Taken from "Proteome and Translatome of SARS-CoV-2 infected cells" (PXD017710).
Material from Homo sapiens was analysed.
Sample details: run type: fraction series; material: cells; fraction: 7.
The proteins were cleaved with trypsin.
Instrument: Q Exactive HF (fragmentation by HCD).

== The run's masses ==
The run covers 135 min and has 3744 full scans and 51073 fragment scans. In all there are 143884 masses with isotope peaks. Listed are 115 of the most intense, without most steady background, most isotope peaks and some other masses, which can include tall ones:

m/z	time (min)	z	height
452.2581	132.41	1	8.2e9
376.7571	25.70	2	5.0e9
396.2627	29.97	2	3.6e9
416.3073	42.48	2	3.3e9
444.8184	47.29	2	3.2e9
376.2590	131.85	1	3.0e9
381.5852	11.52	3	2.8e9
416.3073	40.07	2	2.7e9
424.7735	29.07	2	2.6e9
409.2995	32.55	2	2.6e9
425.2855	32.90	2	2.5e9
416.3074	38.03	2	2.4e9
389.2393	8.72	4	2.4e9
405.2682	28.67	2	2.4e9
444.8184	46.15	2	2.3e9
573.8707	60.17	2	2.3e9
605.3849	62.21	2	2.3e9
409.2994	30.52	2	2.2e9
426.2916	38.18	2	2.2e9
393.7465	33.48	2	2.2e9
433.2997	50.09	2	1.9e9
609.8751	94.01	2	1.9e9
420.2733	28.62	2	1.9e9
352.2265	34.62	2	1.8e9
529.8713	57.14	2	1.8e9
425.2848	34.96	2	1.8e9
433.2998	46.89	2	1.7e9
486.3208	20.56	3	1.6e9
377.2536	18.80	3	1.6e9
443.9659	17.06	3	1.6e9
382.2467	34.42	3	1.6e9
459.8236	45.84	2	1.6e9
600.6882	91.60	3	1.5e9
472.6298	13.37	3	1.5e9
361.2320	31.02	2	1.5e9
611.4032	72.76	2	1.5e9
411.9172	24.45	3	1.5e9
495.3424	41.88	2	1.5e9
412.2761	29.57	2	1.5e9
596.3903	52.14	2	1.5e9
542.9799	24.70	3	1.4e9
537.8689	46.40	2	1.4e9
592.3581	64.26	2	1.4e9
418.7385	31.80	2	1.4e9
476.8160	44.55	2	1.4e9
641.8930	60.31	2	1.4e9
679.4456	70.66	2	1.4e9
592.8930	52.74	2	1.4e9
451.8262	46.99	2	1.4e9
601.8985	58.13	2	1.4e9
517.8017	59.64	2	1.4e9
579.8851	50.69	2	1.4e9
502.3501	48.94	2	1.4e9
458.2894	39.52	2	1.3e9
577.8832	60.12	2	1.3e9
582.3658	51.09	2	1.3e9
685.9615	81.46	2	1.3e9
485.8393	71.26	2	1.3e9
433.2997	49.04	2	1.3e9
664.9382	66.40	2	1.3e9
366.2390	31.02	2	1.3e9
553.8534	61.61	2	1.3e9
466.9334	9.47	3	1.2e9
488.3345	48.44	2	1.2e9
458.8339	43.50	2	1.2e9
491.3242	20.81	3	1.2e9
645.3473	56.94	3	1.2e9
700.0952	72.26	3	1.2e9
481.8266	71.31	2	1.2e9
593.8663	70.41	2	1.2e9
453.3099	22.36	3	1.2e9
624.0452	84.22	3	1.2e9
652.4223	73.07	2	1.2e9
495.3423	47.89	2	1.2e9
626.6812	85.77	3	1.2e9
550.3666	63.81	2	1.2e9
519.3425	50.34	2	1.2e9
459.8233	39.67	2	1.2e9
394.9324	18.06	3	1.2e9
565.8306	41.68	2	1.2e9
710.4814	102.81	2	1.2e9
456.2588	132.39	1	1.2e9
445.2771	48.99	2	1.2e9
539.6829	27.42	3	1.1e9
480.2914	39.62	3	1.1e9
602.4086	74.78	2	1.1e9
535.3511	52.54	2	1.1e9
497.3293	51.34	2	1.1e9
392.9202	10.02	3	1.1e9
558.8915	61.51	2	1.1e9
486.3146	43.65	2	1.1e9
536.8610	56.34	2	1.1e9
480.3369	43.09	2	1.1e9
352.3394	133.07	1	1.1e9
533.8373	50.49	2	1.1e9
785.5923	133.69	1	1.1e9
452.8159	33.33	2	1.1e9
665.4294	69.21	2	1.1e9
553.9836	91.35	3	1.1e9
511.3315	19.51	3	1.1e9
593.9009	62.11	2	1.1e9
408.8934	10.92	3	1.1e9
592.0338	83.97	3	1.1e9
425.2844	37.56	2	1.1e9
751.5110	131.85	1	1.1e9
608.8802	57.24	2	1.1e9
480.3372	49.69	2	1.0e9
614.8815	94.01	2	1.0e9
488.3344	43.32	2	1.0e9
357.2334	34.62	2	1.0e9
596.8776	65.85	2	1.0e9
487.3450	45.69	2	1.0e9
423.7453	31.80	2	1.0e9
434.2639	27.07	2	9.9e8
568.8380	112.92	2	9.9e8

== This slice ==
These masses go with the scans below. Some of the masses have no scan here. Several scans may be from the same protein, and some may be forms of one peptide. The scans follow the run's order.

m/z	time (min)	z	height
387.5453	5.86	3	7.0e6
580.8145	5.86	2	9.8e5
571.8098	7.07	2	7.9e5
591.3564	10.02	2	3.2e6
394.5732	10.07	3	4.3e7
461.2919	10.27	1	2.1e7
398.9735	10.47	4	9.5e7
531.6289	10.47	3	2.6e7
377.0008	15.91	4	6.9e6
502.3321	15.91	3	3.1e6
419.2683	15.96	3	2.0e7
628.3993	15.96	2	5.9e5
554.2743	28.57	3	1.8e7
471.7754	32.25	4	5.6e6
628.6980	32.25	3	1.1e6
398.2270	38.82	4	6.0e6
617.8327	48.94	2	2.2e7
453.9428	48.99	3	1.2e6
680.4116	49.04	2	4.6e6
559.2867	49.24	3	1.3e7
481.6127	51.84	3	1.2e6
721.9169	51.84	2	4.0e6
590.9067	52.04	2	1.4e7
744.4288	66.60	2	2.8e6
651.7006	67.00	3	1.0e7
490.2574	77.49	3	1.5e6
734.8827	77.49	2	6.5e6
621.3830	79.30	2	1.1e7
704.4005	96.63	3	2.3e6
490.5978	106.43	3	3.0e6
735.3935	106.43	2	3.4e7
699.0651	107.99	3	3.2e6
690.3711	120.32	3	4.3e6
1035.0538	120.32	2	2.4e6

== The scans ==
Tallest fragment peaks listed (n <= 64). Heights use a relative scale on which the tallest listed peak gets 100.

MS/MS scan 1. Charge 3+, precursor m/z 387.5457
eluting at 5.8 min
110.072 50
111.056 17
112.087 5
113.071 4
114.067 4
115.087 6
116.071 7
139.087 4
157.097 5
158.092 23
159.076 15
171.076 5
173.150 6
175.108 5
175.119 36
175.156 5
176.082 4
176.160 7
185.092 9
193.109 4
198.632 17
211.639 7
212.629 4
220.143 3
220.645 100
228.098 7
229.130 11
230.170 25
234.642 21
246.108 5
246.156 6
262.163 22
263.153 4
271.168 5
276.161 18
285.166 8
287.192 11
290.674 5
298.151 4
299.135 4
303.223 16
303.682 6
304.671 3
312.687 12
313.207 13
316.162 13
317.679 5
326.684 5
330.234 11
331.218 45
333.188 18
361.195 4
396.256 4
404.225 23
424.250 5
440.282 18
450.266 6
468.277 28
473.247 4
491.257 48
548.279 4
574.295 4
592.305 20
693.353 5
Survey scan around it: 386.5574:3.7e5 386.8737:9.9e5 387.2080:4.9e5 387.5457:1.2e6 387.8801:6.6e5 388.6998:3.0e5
Sequences that fit:
#1 [TMT6plex]-THTTSASAR | 99%
Protein: Phenylalanine--tRNA ligase alpha subunit (FARSA, Q9Y285)
What each peak is: 175.119 [y1+] | 246.156 [y2+] | 333.188 [y3+] | 404.225 [y4+] | 491.257 [y5+] | 592.305 [y6+] | 693.353 [y7+] | 331.218 [b1+] | 468.277 [b2+] | 234.642 [b2++] | 285.166 [b3++] | 158.092 [y1-NH3+] | 229.130 [y2-NH3+] | 316.162 [y3-NH3+] | 473.247 [y5-H2O+] | 574.295 [y6-H2O+] | 450.266 [b2-H2O+] | 276.161 [b3-H2O++] | 326.684 [b4-H2O++] | 303.223 [a1+] | 440.282 [a2+] | 159.076 [internal SA] | 228.098 [internal SAS-H2O] | 246.108 [internal SAS] | 110.072 [Imm-H] | 112.087 [Imm-R-NH3] | 230.170 [cleaved tag]

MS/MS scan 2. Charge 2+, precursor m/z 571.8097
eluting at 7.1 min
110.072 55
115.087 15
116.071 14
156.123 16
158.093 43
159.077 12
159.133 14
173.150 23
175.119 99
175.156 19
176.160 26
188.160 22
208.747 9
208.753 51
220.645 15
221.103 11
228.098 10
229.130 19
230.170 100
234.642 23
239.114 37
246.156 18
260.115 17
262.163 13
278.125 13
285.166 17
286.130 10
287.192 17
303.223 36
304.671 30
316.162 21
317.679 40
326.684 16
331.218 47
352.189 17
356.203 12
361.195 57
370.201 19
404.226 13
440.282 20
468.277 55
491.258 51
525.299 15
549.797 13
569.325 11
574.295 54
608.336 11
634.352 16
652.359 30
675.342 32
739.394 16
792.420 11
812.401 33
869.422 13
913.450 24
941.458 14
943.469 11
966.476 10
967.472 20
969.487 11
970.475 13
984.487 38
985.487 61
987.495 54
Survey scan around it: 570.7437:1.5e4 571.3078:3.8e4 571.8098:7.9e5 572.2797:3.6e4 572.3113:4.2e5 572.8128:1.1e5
Against scan 1, this peptide measures about 18.01 Da lighter. The peaks in common include that scan's b1+, b2+, y1+, y2+, y4+ and y5+. Shifted by that mass: scan 1's y6+ to 574.295, y7+ to 675.342.
Sequences that fit:
#1 [TMT6plex]-THTT[Dehydrated]SASAR | 80%
#2 [TMT6plex]-THTTS[Dehydrated]ASAR | 5%
The doubt is over which residue is modified.
Protein: Phenylalanine--tRNA ligase alpha subunit (FARSA, Q9Y285)
What each peak is for the first candidate: 175.119 [y1+] | 246.156 [y2+] | 404.226 [y4+] | 491.258 [y5+] | 574.295 [y6+] | 675.342 [y7+] | 812.401 [y8+] | 331.218 [b1+] | 468.277 [b2+] | 569.325 [b3+] | 652.359 [b4+] | 326.684 [b4++] | 739.394 [b5+] | 370.201 [b5++] | 158.093 [y1-NH3+] | 229.130 [y2-NH3+] | 316.162 [y3-NH3+] | 634.352 [b4-H2O+] | 317.679 [b4-H2O++] | 361.195 [b5-H2O++] | 792.420 [b6-H2O+] | 303.223 [a1+] | 440.282 [a2+] | 159.077 [internal SA] | 221.103 [internal HT-H2O] | 239.114 [internal HT] | 110.072 [Imm-H] | 230.170 [cleaved tag]

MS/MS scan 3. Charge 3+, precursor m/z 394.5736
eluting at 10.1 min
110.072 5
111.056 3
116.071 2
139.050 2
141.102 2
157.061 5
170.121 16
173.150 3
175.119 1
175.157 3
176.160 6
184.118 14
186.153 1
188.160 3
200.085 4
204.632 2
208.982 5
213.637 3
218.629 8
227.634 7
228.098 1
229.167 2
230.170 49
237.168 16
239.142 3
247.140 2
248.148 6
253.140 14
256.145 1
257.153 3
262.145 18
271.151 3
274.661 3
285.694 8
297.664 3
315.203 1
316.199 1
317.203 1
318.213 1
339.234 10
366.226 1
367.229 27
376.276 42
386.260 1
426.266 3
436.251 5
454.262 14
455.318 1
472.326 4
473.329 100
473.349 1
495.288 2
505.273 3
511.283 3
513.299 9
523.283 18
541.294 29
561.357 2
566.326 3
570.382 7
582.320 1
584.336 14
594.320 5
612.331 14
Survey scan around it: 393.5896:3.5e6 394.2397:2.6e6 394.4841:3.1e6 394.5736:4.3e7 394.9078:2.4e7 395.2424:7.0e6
Sequences that fit:
#1 [TMT6plex]-HSSAPPK[TMT6plex] | 99%
Protein: FACT complex subunit SPT16 (SUPT16H, Q9Y5B9) (or a close relative)
What each peak is: 376.276 [y1+] | 473.329 [y2+] | 237.168 [y2++] | 570.382 [y3+] | 285.694 [y3++] | 367.229 [b1+] | 184.118 [b1++] | 454.262 [b2+] | 227.634 [b2++] | 541.294 [b3+] | 271.151 [b3++] | 612.331 [b4+] | 455.318 [y2-H2O+] | 436.251 [b2-H2O+] | 218.629 [b2-H2O++] | 523.283 [b3-H2O+] | 262.145 [b3-H2O++] | 594.320 [b4-H2O+] | 297.664 [b4-H2O++] | 339.234 [a1+] | 426.266 [a2+] | 513.299 [a3+] | 584.336 [a4+] | 110.072 [Imm-H] | 230.170 [cleaved tag]

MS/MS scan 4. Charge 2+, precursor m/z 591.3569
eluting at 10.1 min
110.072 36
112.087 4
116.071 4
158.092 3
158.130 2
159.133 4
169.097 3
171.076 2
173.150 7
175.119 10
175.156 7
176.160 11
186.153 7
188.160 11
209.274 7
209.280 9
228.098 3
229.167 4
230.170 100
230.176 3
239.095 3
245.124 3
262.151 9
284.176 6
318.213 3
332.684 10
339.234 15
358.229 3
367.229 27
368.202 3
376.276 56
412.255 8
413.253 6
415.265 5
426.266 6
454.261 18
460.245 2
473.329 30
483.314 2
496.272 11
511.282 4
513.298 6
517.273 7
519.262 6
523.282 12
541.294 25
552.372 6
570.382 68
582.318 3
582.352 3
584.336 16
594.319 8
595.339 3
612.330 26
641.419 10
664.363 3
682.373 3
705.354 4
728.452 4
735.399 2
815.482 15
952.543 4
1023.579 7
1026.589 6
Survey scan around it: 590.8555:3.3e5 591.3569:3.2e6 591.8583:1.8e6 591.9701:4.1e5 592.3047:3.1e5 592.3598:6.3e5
The same neutral mass as scan 3, in a different charge state and at about the same time. The peaks in common include scan 3's b1+, b2+, b3+, b4+, y1+, y2+ and y3+.
Sequences that fit:
#1 [TMT6plex]-HSSAPPK[TMT6plex] | 99%
Protein: FACT complex subunit SPT16 (SUPT16H, Q9Y5B9) (or a close relative)
What each peak is: 376.276 [y1+] | 473.329 [y2+] | 570.382 [y3+] | 641.419 [y4+] | 728.452 [y5+] | 815.482 [y6+] | 367.229 [b1+] | 454.261 [b2+] | 541.294 [b3+] | 612.330 [b4+] | 552.372 [y3-H2O+] | 523.282 [b3-H2O+] | 594.319 [b4-H2O+] | 339.234 [a1+] | 426.266 [a2+] | 513.298 [a3+] | 584.336 [a4+] | 582.352 [p-H2O++] | 169.097 [internal AP] | 110.072 [Imm-H] | 230.170 [cleaved tag]

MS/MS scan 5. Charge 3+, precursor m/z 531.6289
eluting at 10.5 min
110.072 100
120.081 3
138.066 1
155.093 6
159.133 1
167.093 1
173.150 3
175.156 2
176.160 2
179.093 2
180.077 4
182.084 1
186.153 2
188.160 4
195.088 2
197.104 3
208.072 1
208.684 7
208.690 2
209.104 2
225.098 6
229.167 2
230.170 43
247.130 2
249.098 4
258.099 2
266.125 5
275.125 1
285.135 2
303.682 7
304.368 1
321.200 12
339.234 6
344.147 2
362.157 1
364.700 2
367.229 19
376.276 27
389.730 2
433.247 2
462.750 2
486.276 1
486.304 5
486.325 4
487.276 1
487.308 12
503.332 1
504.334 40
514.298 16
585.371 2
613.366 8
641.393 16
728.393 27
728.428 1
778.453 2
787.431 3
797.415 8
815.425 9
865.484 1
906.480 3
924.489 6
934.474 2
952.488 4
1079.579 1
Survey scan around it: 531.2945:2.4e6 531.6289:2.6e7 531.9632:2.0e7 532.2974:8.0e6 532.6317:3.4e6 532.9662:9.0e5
Sequences that fit:
#1 [TMT6plex]-HFVDSHHQK[TMT6plex] | 99%
Protein: Staphylococcal nuclease domain-containing protein 1 (SND1, Q7KZF4)
What each peak is: 376.276 [y1+] | 504.334 [y2+] | 641.393 [y3+] | 321.200 [y3++] | 778.453 [y4+] | 389.730 [y4++] | 865.484 [y5+] | 433.247 [y5++] | 1079.579 [y7+] | 367.229 [b1+] | 514.298 [b2+] | 613.366 [b3+] | 728.393 [b4+] | 364.700 [b4++] | 815.425 [b5+] | 952.488 [b6+] | 486.325 [y2-H2O+] | 487.308 [y2-NH3+] | 797.415 [b5-H2O+] | 934.474 [b6-H2O+] | 339.234 [a1+] | 486.304 [a2+] | 585.371 [a3+] | 787.431 [a5+] | 924.489 [a6+] | 197.104 [internal SH-CO] | 225.098 [internal SH] | 247.130 [internal HH-CO] | 266.125 [internal HQ] | 275.125 [internal HH] | 344.147 [internal SHH-H2O] | 362.157 [internal SHH] | 110.072 [Imm-H] | 120.081 [Imm-F] | 230.170 [cleaved tag]

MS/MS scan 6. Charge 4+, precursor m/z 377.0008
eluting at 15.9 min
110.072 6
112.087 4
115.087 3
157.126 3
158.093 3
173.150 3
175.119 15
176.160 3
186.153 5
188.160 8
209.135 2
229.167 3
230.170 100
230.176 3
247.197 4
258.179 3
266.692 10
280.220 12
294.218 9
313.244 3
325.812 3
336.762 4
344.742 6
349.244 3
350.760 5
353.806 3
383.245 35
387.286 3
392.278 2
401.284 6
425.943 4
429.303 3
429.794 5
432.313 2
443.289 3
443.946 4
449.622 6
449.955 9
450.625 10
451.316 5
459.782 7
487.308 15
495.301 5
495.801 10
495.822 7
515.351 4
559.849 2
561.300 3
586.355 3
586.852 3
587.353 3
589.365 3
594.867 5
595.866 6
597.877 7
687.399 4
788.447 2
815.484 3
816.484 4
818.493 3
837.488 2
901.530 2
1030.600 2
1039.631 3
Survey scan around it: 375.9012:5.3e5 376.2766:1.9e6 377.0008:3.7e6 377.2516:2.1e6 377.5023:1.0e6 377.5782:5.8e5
Sequences that fit:
#1 [TMT6plex]-K[TMT6plex]LTGDRK[TMT6plex] | 98%
Protein: Damage-control phosphatase ARMT1 (ARMT1, Q9H993)
What each peak is: 266.692 [y2++] | 459.782 [y6++] | 294.218 [b1++] | 350.760 [b2++] | 401.284 [b3++] | 429.794 [b4++] | 487.308 [b5++] | 515.351 [y2-NH3+] | 258.179 [y2-NH3++] | 687.399 [y4-NH3+] | 788.447 [y5-NH3+] | 901.530 [y6-NH3+] | 392.278 [b3-H2O++] | 112.087 [Imm-R-NH3] | 230.170 [cleaved tag]

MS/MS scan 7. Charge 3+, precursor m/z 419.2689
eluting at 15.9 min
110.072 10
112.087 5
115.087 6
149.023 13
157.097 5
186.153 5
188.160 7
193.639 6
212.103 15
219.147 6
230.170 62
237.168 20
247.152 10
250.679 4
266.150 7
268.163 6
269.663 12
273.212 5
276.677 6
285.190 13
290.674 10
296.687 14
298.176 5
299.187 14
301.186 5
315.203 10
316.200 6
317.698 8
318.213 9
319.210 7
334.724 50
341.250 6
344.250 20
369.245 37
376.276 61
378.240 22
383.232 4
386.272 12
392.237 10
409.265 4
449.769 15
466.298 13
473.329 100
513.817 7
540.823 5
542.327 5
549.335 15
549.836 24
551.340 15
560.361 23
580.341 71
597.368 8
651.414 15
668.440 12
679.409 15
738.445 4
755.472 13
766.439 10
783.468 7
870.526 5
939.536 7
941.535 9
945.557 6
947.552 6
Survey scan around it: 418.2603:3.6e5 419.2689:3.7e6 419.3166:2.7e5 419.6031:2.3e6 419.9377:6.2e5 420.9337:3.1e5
Sequences that fit:
#1 [TMT6plex]-RPNVSPK[TMT6plex] | 99%
Protein: Cell growth-regulating nucleolar protein (LYAR, Q9NX58)
What each peak is: 376.276 [y1+] | 473.329 [y2+] | 237.168 [y2++] | 560.361 [y3+] | 870.526 [y6+] | 386.272 [b1+] | 193.639 [b1++] | 597.368 [b3+] | 299.187 [b3++] | 783.468 [b5+] | 392.237 [b5++] | 466.298 [b2-NH3+] | 580.341 [b3-NH3+] | 290.674 [b3-NH3++] | 679.409 [b4-NH3+] | 766.439 [b5-NH3+] | 383.232 [b5-H2O++] | 755.472 [a5+] | 212.103 [internal PN] | 112.087 [Imm-R-NH3] | 230.170 [cleaved tag]

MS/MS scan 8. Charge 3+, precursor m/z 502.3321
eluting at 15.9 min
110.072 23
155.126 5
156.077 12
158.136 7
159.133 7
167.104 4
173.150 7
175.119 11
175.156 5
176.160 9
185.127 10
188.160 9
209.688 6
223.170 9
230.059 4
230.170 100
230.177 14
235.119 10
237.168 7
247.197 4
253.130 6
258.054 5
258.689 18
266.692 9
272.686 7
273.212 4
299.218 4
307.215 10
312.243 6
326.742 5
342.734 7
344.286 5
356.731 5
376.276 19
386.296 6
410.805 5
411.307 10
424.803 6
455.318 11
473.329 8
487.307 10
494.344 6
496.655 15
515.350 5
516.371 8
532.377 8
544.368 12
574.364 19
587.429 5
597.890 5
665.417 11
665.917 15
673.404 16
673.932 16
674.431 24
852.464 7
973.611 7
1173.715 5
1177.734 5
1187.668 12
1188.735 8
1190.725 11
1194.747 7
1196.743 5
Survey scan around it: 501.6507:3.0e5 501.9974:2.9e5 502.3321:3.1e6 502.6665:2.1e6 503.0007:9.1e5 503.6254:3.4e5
Sequences that fit:
#1 [TMT6plex]-K[TMT6plex]LTGDRK[TMT6plex] | 75%
Protein: Damage-control phosphatase ARMT1 (ARMT1, Q9H993), if the peptide is right
What each peak is: 376.276 [y1+] | 532.377 [y2+] | 266.692 [y2++] | 587.429 [b1+] | 973.611 [b5+] | 487.307 [b5++] | 515.350 [y2-NH3+] | 496.655 [p-NH3+++] | 230.170 [cleaved tag]

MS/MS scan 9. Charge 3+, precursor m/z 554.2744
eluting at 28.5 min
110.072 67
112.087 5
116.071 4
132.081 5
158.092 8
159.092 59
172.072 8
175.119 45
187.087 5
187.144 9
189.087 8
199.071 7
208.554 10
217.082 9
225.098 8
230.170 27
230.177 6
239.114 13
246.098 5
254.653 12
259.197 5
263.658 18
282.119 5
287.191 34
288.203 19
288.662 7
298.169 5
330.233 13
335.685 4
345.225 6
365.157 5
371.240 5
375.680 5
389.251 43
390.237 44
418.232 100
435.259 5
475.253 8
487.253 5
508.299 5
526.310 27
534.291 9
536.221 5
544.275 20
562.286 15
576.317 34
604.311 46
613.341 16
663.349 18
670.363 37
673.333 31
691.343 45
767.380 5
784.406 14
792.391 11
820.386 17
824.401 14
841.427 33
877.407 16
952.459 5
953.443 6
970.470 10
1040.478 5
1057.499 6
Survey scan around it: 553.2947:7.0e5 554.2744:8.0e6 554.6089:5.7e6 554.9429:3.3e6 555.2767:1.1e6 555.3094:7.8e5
Sequences that fit:
#1 [TMT6plex]-GMWSEGNGSHTIR | 99%
Protein: Staphylococcal nuclease domain-containing protein 1 (SND1, Q7KZF4)
What each peak is: 175.119 [y1+] | 288.203 [y2+] | 389.251 [y3+] | 526.310 [y4+] | 263.658 [y4++] | 613.341 [y5+] | 670.363 [y6+] | 335.685 [y6++] | 784.406 [y7+] | 841.427 [y8+] | 970.470 [y9+] | 1057.499 [y10+] | 287.191 [b1+] | 418.232 [b2+] | 604.311 [b3+] | 691.343 [b4+] | 820.386 [b5+] | 877.407 [b6+] | 158.092 [y1-NH3+] | 371.240 [y3-H2O+] | 508.299 [y4-H2O+] | 254.653 [y4-H2O++] | 298.169 [y5-H2O++] | 767.380 [y7-NH3+] | 824.401 [y8-NH3+] | 952.459 [y9-H2O+] | 953.443 [y9-NH3+] | 1040.478 [y10-NH3+] | 673.333 [b4-H2O+] | 259.197 [a1+] | 390.237 [a2+] | 576.317 [a3+] | 663.349 [a4+] | 792.391 [a5+] | 172.072 [internal GN] | 189.087 [internal SE-CO] | 199.071 [internal SE-H2O] | 217.082 [internal SE] | 225.098 [internal SH] | 239.114 [internal HT] | 282.119 [internal GSH] | 110.072 [Imm-H] | 112.087 [Imm-R-NH3] | 159.092 [Imm-W] | 230.170 [cleaved tag]

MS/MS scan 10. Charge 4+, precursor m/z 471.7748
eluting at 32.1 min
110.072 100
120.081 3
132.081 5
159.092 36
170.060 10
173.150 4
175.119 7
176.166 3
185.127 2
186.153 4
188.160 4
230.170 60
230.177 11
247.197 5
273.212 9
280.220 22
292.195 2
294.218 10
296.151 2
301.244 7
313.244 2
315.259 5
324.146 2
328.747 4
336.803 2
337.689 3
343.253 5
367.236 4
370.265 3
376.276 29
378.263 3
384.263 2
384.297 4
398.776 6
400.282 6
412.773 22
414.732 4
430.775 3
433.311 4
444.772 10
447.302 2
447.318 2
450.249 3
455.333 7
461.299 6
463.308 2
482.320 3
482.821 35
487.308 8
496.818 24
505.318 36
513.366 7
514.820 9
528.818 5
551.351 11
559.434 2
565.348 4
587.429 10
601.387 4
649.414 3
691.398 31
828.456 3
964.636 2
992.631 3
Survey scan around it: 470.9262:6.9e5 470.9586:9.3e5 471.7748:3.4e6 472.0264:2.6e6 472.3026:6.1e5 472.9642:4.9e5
Sequences that fit:
#1 [TMT6plex]-K[TMT6plex]PM[Oxidation]GPAHWEK[TMT6plex] | 99%
Protein: Protein FAM98A (FAM98A, Q8NCA5)
What each peak is: 376.276 [y1+] | 505.318 [y2+] | 691.398 [y3+] | 828.456 [y4+] | 414.732 [y4++] | 450.249 [y5++] | 587.429 [b1+] | 294.218 [b1++] | 444.772 [b4++] | 528.818 [b6++] | 487.308 [y2-H2O+] | 337.689 [y3-NH3++] | 992.631 [b6-CH4SO+] | 559.434 [a1+] | 296.151 [internal HW-CO] | 324.146 [internal HW] | 110.072 [Imm-H] | 159.092 [Imm-W] | 230.170 [cleaved tag]

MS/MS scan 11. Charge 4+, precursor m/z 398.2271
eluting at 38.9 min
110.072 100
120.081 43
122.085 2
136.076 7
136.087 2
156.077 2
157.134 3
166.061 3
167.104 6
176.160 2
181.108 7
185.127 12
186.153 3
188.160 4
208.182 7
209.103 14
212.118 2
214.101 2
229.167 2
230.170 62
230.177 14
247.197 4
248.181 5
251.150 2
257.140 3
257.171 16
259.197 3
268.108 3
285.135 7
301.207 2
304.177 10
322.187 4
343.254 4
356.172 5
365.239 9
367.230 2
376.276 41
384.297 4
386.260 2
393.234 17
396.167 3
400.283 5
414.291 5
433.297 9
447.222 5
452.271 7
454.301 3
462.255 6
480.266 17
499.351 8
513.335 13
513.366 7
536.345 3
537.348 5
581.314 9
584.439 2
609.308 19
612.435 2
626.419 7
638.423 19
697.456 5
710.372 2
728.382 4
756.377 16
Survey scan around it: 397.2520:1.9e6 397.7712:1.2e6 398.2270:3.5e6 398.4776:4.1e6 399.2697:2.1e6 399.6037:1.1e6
Sequences that fit:
#1 [TMT6plex]-YSEFHALHK[TMT6plex] | 99%
Protein: Sorting nexin-24 (SNX24, Q9Y343) (or a close relative)
What each peak is: 376.276 [y1+] | 513.335 [y2+] | 257.171 [y2++] | 626.419 [y3+] | 697.456 [y4+] | 393.234 [b1+] | 480.266 [b2+] | 609.308 [b3+] | 756.377 [b4+] | 447.222 [b5++] | 462.255 [b2-H2O+] | 365.239 [a1+] | 452.271 [a2+] | 581.314 [a3+] | 728.382 [a4+] | 157.134 [internal AL-CO] | 181.108 [internal HA-CO] | 185.127 [internal AL] | 209.103 [internal HA] | 251.150 [internal LH] | 257.140 [internal FH-CO] | 285.135 [internal FH] | 322.187 [internal HAL] | 356.172 [internal FHA] | 110.072 [Imm-H] | 120.081 [Imm-F] | 136.076 [Imm-Y] | 230.170 [cleaved tag]

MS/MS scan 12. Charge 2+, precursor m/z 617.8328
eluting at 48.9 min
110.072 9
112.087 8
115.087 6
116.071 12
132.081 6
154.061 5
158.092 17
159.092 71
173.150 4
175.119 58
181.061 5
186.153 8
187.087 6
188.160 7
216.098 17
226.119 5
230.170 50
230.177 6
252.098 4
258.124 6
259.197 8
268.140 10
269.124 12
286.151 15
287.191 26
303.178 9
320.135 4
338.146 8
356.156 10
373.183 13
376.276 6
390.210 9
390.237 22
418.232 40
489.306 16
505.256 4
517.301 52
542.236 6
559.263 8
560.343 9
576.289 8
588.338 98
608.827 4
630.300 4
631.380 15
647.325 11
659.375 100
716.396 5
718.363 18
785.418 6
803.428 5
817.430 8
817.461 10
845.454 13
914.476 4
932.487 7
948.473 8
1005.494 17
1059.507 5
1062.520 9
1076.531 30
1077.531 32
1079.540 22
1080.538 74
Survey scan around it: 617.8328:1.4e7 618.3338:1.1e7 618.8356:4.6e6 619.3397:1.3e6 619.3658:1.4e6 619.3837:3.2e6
Sequences that fit:
#1 [TMT6plex]-GMVAAWSQR | 99%
Protein: Ribosyldihydronicotinamide dehydrogenase [quinone] (NQO2, P16083)
What each peak is: 175.119 [y1+] | 303.178 [y2+] | 390.210 [y3+] | 576.289 [y4+] | 647.325 [y5+] | 718.363 [y6+] | 817.430 [y7+] | 948.473 [y8+] | 287.191 [b1+] | 418.232 [b2+] | 517.301 [b3+] | 588.338 [b4+] | 659.375 [b5+] | 845.454 [b6+] | 932.487 [b7+] | 158.092 [y1-NH3+] | 286.151 [y2-NH3+] | 373.183 [y3-NH3+] | 559.263 [y4-NH3+] | 630.300 [y5-NH3+] | 914.476 [b7-H2O+] | 259.197 [a1+] | 390.237 [a2+] | 489.306 [a3+] | 560.343 [a4+] | 631.380 [a5+] | 817.461 [a6+] | 608.827 [p-H2O++] | 216.098 [internal SQ] | 258.124 [internal AW] | 112.087 [Imm-R-NH3] | 159.092 [Imm-W] | 230.170 [cleaved tag]

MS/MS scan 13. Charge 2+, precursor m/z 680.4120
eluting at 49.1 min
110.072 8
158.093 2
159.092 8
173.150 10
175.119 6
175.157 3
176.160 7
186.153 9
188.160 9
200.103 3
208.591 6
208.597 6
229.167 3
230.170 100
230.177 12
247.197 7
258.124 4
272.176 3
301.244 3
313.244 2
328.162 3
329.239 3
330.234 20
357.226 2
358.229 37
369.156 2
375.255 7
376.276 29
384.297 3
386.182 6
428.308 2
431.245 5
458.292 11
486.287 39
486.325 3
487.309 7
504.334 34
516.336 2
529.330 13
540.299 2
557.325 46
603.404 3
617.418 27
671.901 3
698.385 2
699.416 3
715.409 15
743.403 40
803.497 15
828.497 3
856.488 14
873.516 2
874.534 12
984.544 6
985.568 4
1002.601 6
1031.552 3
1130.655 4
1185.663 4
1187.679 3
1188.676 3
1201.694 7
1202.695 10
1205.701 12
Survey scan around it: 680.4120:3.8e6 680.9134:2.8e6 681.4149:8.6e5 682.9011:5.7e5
Sequences that fit:
#1 [TMT6plex]-QQAWIQK[TMT6plex] | 99%
Protein: Cell growth-regulating nucleolar protein (LYAR, Q9NX58)
What each peak is: 376.276 [y1+] | 504.334 [y2+] | 617.418 [y3+] | 803.497 [y4+] | 874.534 [y5+] | 1002.601 [y6+] | 358.229 [b1+] | 486.287 [b2+] | 557.325 [b3+] | 743.403 [b4+] | 856.488 [b5+] | 984.544 [b6+] | 486.325 [y2-H2O+] | 487.309 [y2-NH3+] | 985.568 [y6-NH3+] | 540.299 [b3-NH3+] | 330.234 [a1+] | 458.292 [a2+] | 529.330 [a3+] | 715.409 [a4+] | 828.497 [a5+] | 671.901 [p-NH3++] | 200.103 [internal QA] | 258.124 [internal AW] | 386.182 [internal QAW] | 159.092 [Imm-W] | 230.170 [cleaved tag]

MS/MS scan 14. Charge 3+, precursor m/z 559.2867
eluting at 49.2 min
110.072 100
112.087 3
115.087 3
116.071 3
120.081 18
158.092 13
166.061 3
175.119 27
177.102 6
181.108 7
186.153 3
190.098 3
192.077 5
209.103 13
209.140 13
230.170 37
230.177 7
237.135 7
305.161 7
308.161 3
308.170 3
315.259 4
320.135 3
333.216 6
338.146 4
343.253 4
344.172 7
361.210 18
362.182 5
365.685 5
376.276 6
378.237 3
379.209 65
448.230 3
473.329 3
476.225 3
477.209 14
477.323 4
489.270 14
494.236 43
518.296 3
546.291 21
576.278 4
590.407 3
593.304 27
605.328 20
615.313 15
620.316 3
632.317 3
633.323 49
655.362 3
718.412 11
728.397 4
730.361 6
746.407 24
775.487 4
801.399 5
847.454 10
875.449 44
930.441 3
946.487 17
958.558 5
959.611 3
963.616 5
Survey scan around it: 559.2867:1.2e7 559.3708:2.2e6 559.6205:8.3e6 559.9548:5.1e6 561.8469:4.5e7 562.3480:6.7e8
Sequences that fit:
#1 [TMT6plex]-MQGSLEAHVN[Deamidated]GFR | 99%
Protein: FACT complex subunit SPT16 (SUPT16H, Q9Y5B9)
What each peak is: 175.119 [y1+] | 379.209 [y3+] | 494.236 [y4+] | 593.304 [y5+] | 730.361 [y6+] | 365.685 [y6++] | 801.399 [y7+] | 930.441 [y8+] | 361.210 [b1+] | 489.270 [b2+] | 546.291 [b3+] | 633.323 [b4+] | 746.407 [b5+] | 875.449 [b6+] | 946.487 [b7+] | 158.092 [y1-NH3+] | 305.161 [y2-NH3+] | 362.182 [y3-NH3+] | 476.225 [y4-H2O+] | 477.209 [y4-NH3+] | 576.278 [y5-NH3+] | 615.313 [b4-H2O+] | 728.397 [b5-H2O+] | 333.216 [a1+] | 518.296 [a3+] | 605.328 [a4+] | 718.412 [a5+] | 847.454 [a6+] | 181.108 [internal AH-CO] | 209.103 [internal AH] | 209.140 [internal HV-CO] | 237.135 [internal HV] | 308.170 [internal AHV] | 320.135 [internal EAH-H2O] | 338.146 [internal EAH] | 110.072 [Imm-H] | 112.087 [Imm-R-NH3] | 120.081 [Imm-F] | 230.170 [cleaved tag]

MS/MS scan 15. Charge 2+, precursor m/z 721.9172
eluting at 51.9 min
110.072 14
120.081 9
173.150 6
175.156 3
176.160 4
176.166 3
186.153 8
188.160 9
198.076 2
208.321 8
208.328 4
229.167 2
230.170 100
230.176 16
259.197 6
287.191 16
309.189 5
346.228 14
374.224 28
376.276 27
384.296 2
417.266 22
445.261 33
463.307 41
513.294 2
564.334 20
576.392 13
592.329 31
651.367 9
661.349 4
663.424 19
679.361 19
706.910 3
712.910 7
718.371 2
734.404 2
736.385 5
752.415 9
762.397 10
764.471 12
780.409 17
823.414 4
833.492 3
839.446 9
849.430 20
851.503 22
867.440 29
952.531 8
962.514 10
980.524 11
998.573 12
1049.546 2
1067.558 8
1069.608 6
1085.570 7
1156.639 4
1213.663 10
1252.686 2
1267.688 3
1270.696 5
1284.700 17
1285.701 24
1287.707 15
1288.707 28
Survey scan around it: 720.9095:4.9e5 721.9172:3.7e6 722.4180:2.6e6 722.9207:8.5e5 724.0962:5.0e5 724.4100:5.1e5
Sequences that fit:
#1 [TMT6plex]-GSAFSTSISK[TMT6plex] | 99%
Protein: Phenylalanine--tRNA ligase alpha subunit (FARSA, Q9Y285)
What each peak is: 376.276 [y1+] | 463.307 [y2+] | 576.392 [y3+] | 663.424 [y4+] | 764.471 [y5+] | 851.503 [y6+] | 998.573 [y7+] | 1069.608 [y8+] | 1156.639 [y9+] | 287.191 [b1+] | 374.224 [b2+] | 445.261 [b3+] | 592.329 [b4+] | 679.361 [b5+] | 780.409 [b6+] | 867.440 [b7+] | 980.524 [b8+] | 1067.558 [b9+] | 833.492 [y6-H2O+] | 661.349 [b5-H2O+] | 762.397 [b6-H2O+] | 849.430 [b7-H2O+] | 962.514 [b8-H2O+] | 1049.546 [b9-H2O+] | 259.197 [a1+] | 346.228 [a2+] | 417.266 [a3+] | 564.334 [a4+] | 651.367 [a5+] | 752.415 [a6+] | 839.446 [a7+] | 952.531 [a8+] | 712.910 [p-H2O++] | 120.081 [Imm-F] | 230.170 [cleaved tag]

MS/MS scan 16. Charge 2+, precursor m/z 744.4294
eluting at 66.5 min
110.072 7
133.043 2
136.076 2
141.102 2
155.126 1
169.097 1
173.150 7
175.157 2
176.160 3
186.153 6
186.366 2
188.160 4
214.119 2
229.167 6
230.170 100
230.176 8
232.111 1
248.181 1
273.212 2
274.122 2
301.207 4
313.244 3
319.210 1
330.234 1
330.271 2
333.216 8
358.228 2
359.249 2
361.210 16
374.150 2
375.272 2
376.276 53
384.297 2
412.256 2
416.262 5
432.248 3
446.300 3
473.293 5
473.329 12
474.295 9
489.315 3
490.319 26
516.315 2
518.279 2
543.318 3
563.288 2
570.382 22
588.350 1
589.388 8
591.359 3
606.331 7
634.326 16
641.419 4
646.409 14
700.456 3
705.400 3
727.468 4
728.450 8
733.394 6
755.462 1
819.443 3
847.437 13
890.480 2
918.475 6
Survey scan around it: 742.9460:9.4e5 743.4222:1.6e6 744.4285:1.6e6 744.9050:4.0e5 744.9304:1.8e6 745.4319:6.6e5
Sequences that fit:
#1 [TMT6plex]-MLC[Carbamidomethyl]VNAPPK[TMT6plex] | 99%
Protein: Protein FAM98A (FAM98A, Q8NCA5)
What each peak is: 376.276 [y1+] | 473.329 [y2+] | 570.382 [y3+] | 641.419 [y4+] | 755.462 [y5+] | 361.210 [b1+] | 474.295 [b2+] | 634.326 [b3+] | 733.394 [b4+] | 847.437 [b5+] | 918.475 [b6+] | 359.249 [y1-NH3+] | 333.216 [a1+] | 446.300 [a2+] | 606.331 [a3+] | 705.400 [a4+] | 819.443 [a5+] | 890.480 [a6+] | 374.150 [internal C[Carbamidomethyl]VN] | 133.043 [Imm-C(cam)] | 230.170 [cleaved tag]

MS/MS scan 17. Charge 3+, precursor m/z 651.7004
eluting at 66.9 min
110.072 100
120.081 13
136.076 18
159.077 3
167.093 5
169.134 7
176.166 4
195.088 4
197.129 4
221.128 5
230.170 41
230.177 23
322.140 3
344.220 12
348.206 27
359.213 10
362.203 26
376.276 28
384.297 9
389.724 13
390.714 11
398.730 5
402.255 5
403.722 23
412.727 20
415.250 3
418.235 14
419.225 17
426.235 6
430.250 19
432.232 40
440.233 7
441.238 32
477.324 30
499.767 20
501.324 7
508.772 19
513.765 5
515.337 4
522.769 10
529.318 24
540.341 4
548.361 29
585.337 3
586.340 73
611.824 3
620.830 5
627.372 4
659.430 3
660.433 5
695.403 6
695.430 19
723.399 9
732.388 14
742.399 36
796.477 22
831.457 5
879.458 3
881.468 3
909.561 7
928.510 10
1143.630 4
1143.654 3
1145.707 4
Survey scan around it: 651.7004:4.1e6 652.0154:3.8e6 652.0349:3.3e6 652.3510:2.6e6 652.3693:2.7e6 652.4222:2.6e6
Sequences that fit:
#1 [TMT6plex]-EAVGHTGYLTFATK[TMT6plex] | 99%
Protein: tRNA (adenine(58)-N(1))-methyltransferase catalytic subunit TRMT61A (TRMT61A, Q96FX7)
What each peak is: 376.276 [y1+] | 477.324 [y2+] | 548.361 [y3+] | 695.430 [y4+] | 796.477 [y5+] | 909.561 [y6+] | 359.213 [b1+] | 430.250 [b2+] | 529.318 [b3+] | 586.340 [b4+] | 723.399 [b5+] | 362.203 [b5++] | 412.727 [b6++] | 881.468 [b7+] | 441.238 [b7++] | 522.769 [b8++] | 403.722 [b6-H2O++] | 432.232 [b7-H2O++] | 513.765 [b8-H2O++] | 620.830 [b10-H2O++] | 402.255 [a2+] | 501.324 [a3+] | 695.403 [a5+] | 159.077 [internal TG] | 167.093 [internal GH-CO] | 195.088 [internal GH] | 322.140 [internal TGY] | 110.072 [Imm-H] | 120.081 [Imm-F] | 136.076 [Imm-Y] | 230.170 [cleaved tag]

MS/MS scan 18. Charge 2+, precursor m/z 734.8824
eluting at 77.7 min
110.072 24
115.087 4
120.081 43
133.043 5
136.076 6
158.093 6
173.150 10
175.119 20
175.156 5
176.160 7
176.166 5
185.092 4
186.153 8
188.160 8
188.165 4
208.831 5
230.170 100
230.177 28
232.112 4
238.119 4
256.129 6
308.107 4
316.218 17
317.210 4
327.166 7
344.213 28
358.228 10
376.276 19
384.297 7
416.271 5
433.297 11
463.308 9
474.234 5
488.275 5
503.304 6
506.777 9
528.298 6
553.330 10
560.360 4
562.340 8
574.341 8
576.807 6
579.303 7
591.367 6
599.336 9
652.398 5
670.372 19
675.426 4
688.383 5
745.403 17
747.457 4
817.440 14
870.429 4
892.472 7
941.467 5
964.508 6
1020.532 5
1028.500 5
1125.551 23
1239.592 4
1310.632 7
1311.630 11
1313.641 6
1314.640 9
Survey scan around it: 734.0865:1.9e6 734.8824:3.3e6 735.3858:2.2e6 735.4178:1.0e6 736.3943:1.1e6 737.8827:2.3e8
Sequences that fit:
#1 [TMT6plex]-NPSAAFFC[Carbamidomethyl]VAR | 99%
Protein: Gamma-glutamylcyclotransferase (GGCT, O75223)
What each peak is: 175.119 [y1+] | 870.429 [y7+] | 941.467 [y8+] | 1028.500 [y9+] | 1125.551 [y10+] | 344.213 [b1+] | 528.298 [b3+] | 599.336 [b4+] | 670.372 [b5+] | 817.440 [b6+] | 964.508 [b7+] | 158.093 [y1-NH3+] | 316.218 [a1+] | 238.119 [internal PSA-H2O] | 256.129 [internal PSA] | 327.166 [internal PSAA] | 474.234 [internal PSAAF] | 120.081 [Imm-F] | 133.043 [Imm-C(cam)] | 230.170 [cleaved tag]
Likely interfering peptide: [TMT6plex]-VSHVSTGGGASLELLEGK[TMT6plex], charge 3, m/z 733.75; its peaks: 376.276 [y1+] | 416.271 [b2+] | 433.297 [y2+] | 553.330 [b3+] | 562.340 [y3+] | 652.398 [b4+] | 675.426 [y4+]

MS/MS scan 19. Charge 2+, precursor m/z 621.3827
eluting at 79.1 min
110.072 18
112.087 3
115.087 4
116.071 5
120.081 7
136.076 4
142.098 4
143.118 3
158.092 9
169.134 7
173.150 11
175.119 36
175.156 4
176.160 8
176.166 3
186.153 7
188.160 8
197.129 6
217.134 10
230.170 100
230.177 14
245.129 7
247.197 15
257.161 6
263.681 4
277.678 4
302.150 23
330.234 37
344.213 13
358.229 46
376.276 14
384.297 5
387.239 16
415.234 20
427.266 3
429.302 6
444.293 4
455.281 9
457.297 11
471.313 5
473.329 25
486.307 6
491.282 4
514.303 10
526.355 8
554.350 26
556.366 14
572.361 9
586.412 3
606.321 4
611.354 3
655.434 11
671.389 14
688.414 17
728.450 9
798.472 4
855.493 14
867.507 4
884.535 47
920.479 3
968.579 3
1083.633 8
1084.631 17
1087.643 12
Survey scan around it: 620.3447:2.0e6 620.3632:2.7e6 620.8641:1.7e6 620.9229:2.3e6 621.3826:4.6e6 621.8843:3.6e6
Sequences that fit:
#1 [TMT6plex]-QPVPFGLVR | 99%
Protein: NADPH:adrenodoxin oxidoreductase, mitochondrial (FDXR, P22570)
What each peak is: 175.119 [y1+] | 444.293 [y4+] | 688.414 [y6+] | 884.535 [y8+] | 358.229 [b1+] | 455.281 [b2+] | 554.350 [b3+] | 798.472 [b5+] | 855.493 [b6+] | 968.579 [b7+] | 158.092 [y1-NH3+] | 257.161 [y2-NH3+] | 427.266 [y4-NH3+] | 671.389 [y6-NH3+] | 867.507 [y8-NH3+] | 330.234 [a1+] | 526.355 [a3+] | 302.150 [internal PFG] | 415.234 [internal PFGL] | 514.303 [internal PFGLV] | 611.354 [internal PVPFGL] | 112.087 [Imm-R-NH3] | 120.081 [Imm-F] | 230.170 [cleaved tag]

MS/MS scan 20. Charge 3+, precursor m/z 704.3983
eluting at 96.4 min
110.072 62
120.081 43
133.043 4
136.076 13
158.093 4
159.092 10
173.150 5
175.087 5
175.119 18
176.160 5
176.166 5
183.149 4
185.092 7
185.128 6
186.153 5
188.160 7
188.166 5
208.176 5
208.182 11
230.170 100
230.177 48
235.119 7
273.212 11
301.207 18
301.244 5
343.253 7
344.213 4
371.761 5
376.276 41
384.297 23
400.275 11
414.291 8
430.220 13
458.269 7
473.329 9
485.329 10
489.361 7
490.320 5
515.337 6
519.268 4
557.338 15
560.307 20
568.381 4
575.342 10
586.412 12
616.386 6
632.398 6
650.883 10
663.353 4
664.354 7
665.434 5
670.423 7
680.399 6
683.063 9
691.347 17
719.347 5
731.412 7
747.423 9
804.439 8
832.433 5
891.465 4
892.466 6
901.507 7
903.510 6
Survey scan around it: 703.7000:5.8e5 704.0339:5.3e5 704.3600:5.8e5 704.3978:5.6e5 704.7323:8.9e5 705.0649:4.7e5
Sequences that fit:
#1 [TMT6plex]-ALAFN[Deamidated]GVM[Oxidation]FGDRPLK[TMT6plex] | 99%
Protein: Isoform 2 of Splicing regulatory glutamine/lysine-rich protein 1 (SREK1, Q8WXA9-2) (or a close relative)
What each peak is: 376.276 [y1+] | 489.361 [y2+] | 586.412 [y3+] | 371.761 [y4++] | 301.207 [b1+] | 414.291 [b2+] | 485.329 [b3+] | 632.398 [b4+] | 747.423 [b5+] | 804.439 [b6+] | 903.510 [b7+] | 273.212 [a1+] | 683.063 [p-CH4SO+++] | 120.081 [Imm-F] | 230.170 [cleaved tag]

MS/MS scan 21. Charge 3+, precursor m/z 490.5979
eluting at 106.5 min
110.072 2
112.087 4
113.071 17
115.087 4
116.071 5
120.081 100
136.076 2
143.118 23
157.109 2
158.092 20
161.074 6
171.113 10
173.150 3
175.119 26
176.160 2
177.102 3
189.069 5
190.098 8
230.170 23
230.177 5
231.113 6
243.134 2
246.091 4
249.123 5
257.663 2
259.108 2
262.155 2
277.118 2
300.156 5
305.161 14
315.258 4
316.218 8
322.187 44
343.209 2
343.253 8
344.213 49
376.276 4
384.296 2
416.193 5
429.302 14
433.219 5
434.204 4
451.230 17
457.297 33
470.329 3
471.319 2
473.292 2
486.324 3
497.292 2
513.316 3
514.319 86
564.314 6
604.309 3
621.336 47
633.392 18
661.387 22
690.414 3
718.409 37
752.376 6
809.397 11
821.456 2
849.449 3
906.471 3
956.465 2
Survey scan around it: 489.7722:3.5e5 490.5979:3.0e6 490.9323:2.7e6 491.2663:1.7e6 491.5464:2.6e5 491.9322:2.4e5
Sequences that fit:
#1 [TMT6plex]-NLGFGMGIEFR | 99%
Protein: FACT complex subunit SPT16 (SUPT16H, Q9Y5B9)
What each peak is: 175.119 [y1+] | 322.187 [y2+] | 451.230 [y3+] | 564.314 [y4+] | 621.336 [y5+] | 752.376 [y6+] | 809.397 [y7+] | 956.465 [y8+] | 344.213 [b1+] | 457.297 [b2+] | 514.319 [b3+] | 661.387 [b4+] | 718.409 [b5+] | 849.449 [b6+] | 906.471 [b7+] | 157.109 [y1-H2O+] | 158.092 [y1-NH3+] | 305.161 [y2-NH3+] | 433.219 [y3-H2O+] | 434.204 [y3-NH3+] | 604.309 [y5-NH3+] | 497.292 [b3-NH3+] | 316.218 [a1+] | 429.302 [a2+] | 486.324 [a3+] | 633.392 [a4+] | 690.414 [a5+] | 821.456 [a6+] | 143.118 [internal LG-CO] | 161.074 [internal GM-CO] | 171.113 [internal LG] | 189.069 [internal GM] | 243.134 [internal IE] | 246.091 [internal GMG] | 249.123 [internal EF-CO] | 259.108 [internal EF-H2O] | 277.118 [internal EF] | 300.156 [internal GIE] | 112.087 [Imm-R-NH3] | 120.081 [Imm-F] | 230.170 [cleaved tag]

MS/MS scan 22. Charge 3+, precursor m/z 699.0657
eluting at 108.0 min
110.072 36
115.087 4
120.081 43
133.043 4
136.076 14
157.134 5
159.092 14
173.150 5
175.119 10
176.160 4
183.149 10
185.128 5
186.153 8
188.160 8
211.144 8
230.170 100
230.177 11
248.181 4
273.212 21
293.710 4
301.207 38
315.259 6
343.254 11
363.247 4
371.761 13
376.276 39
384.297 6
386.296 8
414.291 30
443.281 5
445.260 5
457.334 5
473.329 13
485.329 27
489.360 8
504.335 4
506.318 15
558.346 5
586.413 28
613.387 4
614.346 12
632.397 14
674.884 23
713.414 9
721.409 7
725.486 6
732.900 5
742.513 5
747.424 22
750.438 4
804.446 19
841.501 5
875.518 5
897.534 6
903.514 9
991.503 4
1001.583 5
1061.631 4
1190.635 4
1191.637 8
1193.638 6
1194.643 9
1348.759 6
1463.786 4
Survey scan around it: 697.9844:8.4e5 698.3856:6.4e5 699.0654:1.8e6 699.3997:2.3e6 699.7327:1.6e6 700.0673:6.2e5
Relative to scan 20, the neutral mass is about 16.00 Da lighter. The peaks in common include that scan's b4+, b5+, b6+, b7+, y1+, y2+, y3+ and y4++.
Sequences that fit:
#1 [TMT6plex]-ALAFN[Deamidated]GVMFGDRPLK[TMT6plex] | 99%
Protein: Isoform 2 of Splicing regulatory glutamine/lysine-rich protein 1 (SREK1, Q8WXA9-2) (or a close relative)
What each peak is: 376.276 [y1+] | 489.360 [y2+] | 586.413 [y3+] | 293.710 [y3++] | 742.513 [y4+] | 371.761 [y4++] | 1061.631 [y7+] | 1348.759 [y10+] | 674.884 [y10++] | 1463.786 [y11+] | 301.207 [b1+] | 414.291 [b2+] | 485.329 [b3+] | 632.397 [b4+] | 747.424 [b5+] | 804.446 [b6+] | 903.514 [b7+] | 725.486 [y4-NH3+] | 363.247 [y4-NH3++] | 897.534 [y6-NH3+] | 273.212 [a1+] | 386.296 [a2+] | 457.334 [a3+] | 875.518 [a7+] | 157.134 [internal LA-CO] | 183.149 [internal PL-CO] | 185.128 [internal LA] | 211.144 [internal PL] | 120.081 [Imm-F] | 230.170 [cleaved tag]

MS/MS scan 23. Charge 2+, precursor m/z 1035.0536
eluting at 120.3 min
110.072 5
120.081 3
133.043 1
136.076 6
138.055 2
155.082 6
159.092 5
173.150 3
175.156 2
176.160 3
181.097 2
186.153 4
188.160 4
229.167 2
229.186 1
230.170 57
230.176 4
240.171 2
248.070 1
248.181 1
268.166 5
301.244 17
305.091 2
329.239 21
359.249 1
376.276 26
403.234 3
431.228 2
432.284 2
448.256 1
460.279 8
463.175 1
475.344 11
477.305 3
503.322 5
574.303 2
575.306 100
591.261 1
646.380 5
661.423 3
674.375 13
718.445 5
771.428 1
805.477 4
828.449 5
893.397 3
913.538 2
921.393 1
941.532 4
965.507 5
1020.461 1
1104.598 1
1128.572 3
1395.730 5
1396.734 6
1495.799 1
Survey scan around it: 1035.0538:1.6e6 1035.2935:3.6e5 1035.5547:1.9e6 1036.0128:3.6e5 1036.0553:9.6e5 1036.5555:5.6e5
Sequences that fit:
#1 [TMT6plex]-VMDVPGLYC[Carbamidomethyl]SGWVK[TMT6plex] | 99%
Protein: NADPH:adrenodoxin oxidoreductase, mitochondrial (FDXR, P22570)
What each peak is: 376.276 [y1+] | 475.344 [y2+] | 661.423 [y3+] | 718.445 [y4+] | 805.477 [y5+] | 965.507 [y6+] | 1128.572 [y7+] | 1395.730 [y10+] | 329.239 [b1+] | 460.279 [b2+] | 575.306 [b3+] | 674.375 [b4+] | 771.428 [b5+] | 828.449 [b6+] | 941.532 [b7+] | 1104.598 [b8+] | 359.249 [y1-NH3+] | 301.244 [a1+] | 432.284 [a2+] | 646.380 [a4+] | 913.538 [a7+] | 155.082 [internal PG] | 248.070 [internal C[Carbamidomethyl]S] | 268.166 [internal PGL] | 305.091 [internal C[Carbamidomethyl]SG] | 431.228 [internal PGLY] | 591.261 [internal PGLYC[Carbamidomethyl]] | 133.043 [Imm-C(cam)] | 136.076 [Imm-Y] | 159.092 [Imm-W] | 230.170 [cleaved tag] | 1396.734 [y10+ iso1]

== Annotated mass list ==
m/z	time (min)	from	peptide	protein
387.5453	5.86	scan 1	[TMT6plex]-THTTSASAR	FARSA
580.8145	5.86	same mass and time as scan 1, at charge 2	[TMT6plex]-THTTSASAR	FARSA
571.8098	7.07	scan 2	[TMT6plex]-THTT[Dehydrated]SASAR (site uncertain)	FARSA
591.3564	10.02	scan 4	[TMT6plex]-HSSAPPK[TMT6plex]	SUPT16H (or a close relative)
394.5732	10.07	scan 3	[TMT6plex]-HSSAPPK[TMT6plex]	SUPT16H (or a close relative)
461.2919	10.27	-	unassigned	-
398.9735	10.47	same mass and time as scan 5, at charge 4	[TMT6plex]-HFVDSHHQK[TMT6plex]	SND1
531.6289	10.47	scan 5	[TMT6plex]-HFVDSHHQK[TMT6plex]	SND1
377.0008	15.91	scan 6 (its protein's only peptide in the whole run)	[TMT6plex]-K[TMT6plex]LTGDRK[TMT6plex]	ARMT1 (rests on one peptide)
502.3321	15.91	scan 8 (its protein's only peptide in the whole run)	[TMT6plex]-K[TMT6plex]LTGDRK[TMT6plex] (uncertain)	ARMT1, if the peptide is right (rests on one peptide)
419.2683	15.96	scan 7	[TMT6plex]-RPNVSPK[TMT6plex]	LYAR
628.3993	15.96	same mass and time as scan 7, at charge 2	[TMT6plex]-RPNVSPK[TMT6plex]	LYAR
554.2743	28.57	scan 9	[TMT6plex]-GMWSEGNGSHTIR	SND1
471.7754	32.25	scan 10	[TMT6plex]-K[TMT6plex]PM[Oxidation]GPAHWEK[TMT6plex]	FAM98A
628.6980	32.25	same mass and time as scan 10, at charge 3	[TMT6plex]-K[TMT6plex]PM[Oxidation]GPAHWEK[TMT6plex]	FAM98A
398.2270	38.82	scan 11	[TMT6plex]-YSEFHALHK[TMT6plex]	SNX24 (or a close relative)
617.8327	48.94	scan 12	[TMT6plex]-GMVAAWSQR	NQO2
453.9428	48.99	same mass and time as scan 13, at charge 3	[TMT6plex]-QQAWIQK[TMT6plex]	LYAR
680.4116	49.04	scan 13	[TMT6plex]-QQAWIQK[TMT6plex]	LYAR
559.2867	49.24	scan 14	[TMT6plex]-MQGSLEAHVN[Deamidated]GFR	SUPT16H
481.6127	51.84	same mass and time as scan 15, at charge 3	[TMT6plex]-GSAFSTSISK[TMT6plex]	FARSA
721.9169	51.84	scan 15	[TMT6plex]-GSAFSTSISK[TMT6plex]	FARSA
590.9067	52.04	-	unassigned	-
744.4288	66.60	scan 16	[TMT6plex]-MLC[Carbamidomethyl]VNAPPK[TMT6plex]	FAM98A
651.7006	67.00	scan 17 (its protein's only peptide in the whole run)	[TMT6plex]-EAVGHTGYLTFATK[TMT6plex]	TRMT61A (rests on one peptide)
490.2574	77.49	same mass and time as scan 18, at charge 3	[TMT6plex]-NPSAAFFC[Carbamidomethyl]VAR	GGCT
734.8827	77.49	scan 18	[TMT6plex]-NPSAAFFC[Carbamidomethyl]VAR	GGCT
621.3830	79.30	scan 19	[TMT6plex]-QPVPFGLVR	FDXR
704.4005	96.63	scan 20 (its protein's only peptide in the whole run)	[TMT6plex]-ALAFN[Deamidated]GVM[Oxidation]FGDRPLK[TMT6plex]	SREK1 (or a close relative) (rests on one peptide)
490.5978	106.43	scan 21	[TMT6plex]-NLGFGMGIEFR	SUPT16H
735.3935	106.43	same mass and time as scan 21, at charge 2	[TMT6plex]-NLGFGMGIEFR	SUPT16H
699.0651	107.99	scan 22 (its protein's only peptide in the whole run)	[TMT6plex]-ALAFN[Deamidated]GVMFGDRPLK[TMT6plex]	SREK1 (or a close relative) (rests on one peptide)
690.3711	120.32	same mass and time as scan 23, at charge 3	[TMT6plex]-VMDVPGLYC[Carbamidomethyl]SGWVK[TMT6plex]	FDXR
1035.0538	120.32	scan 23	[TMT6plex]-VMDVPGLYC[Carbamidomethyl]SGWVK[TMT6plex]	FDXR

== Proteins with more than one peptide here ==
- Scans 1, 2 and 15: 2 peptides of Phenylalanine--tRNA ligase alpha subunit (FARSA, Q9Y285). These scans cover residues 178-187 and 326-334 of its 508 residues.
- Scans 3, 4, 14 and 21: 3 peptides of FACT complex subunit SPT16 (SUPT16H, Q9Y5B9). These scans cover residues 347-357, 676-688 and 1037-1043 of its 1047 residues. 1 of the peptides could also come from a close relative.
- Scans 5 and 9: 2 peptides of Staphylococcal nuclease domain-containing protein 1 (SND1, Q7KZF4). These scans cover residues 162-174 and 185-193 of its 910 residues.
- Scans 7 and 13: 2 peptides of Cell growth-regulating nucleolar protein (LYAR, Q9NX58). These scans cover residues 74-80 and 87-93 of its 379 residues.
- Scans 10 and 16: 2 peptides of Protein FAM98A (FAM98A, Q8NCA5). These scans cover residues 124-132 and 194-203 of its 518 residues.
- Scans 19 and 23: 2 peptides of NADPH:adrenodoxin oxidoreductase, mitochondrial (FDXR, P22570). These scans cover residues 71-79 and 387-400 of its 491 residues.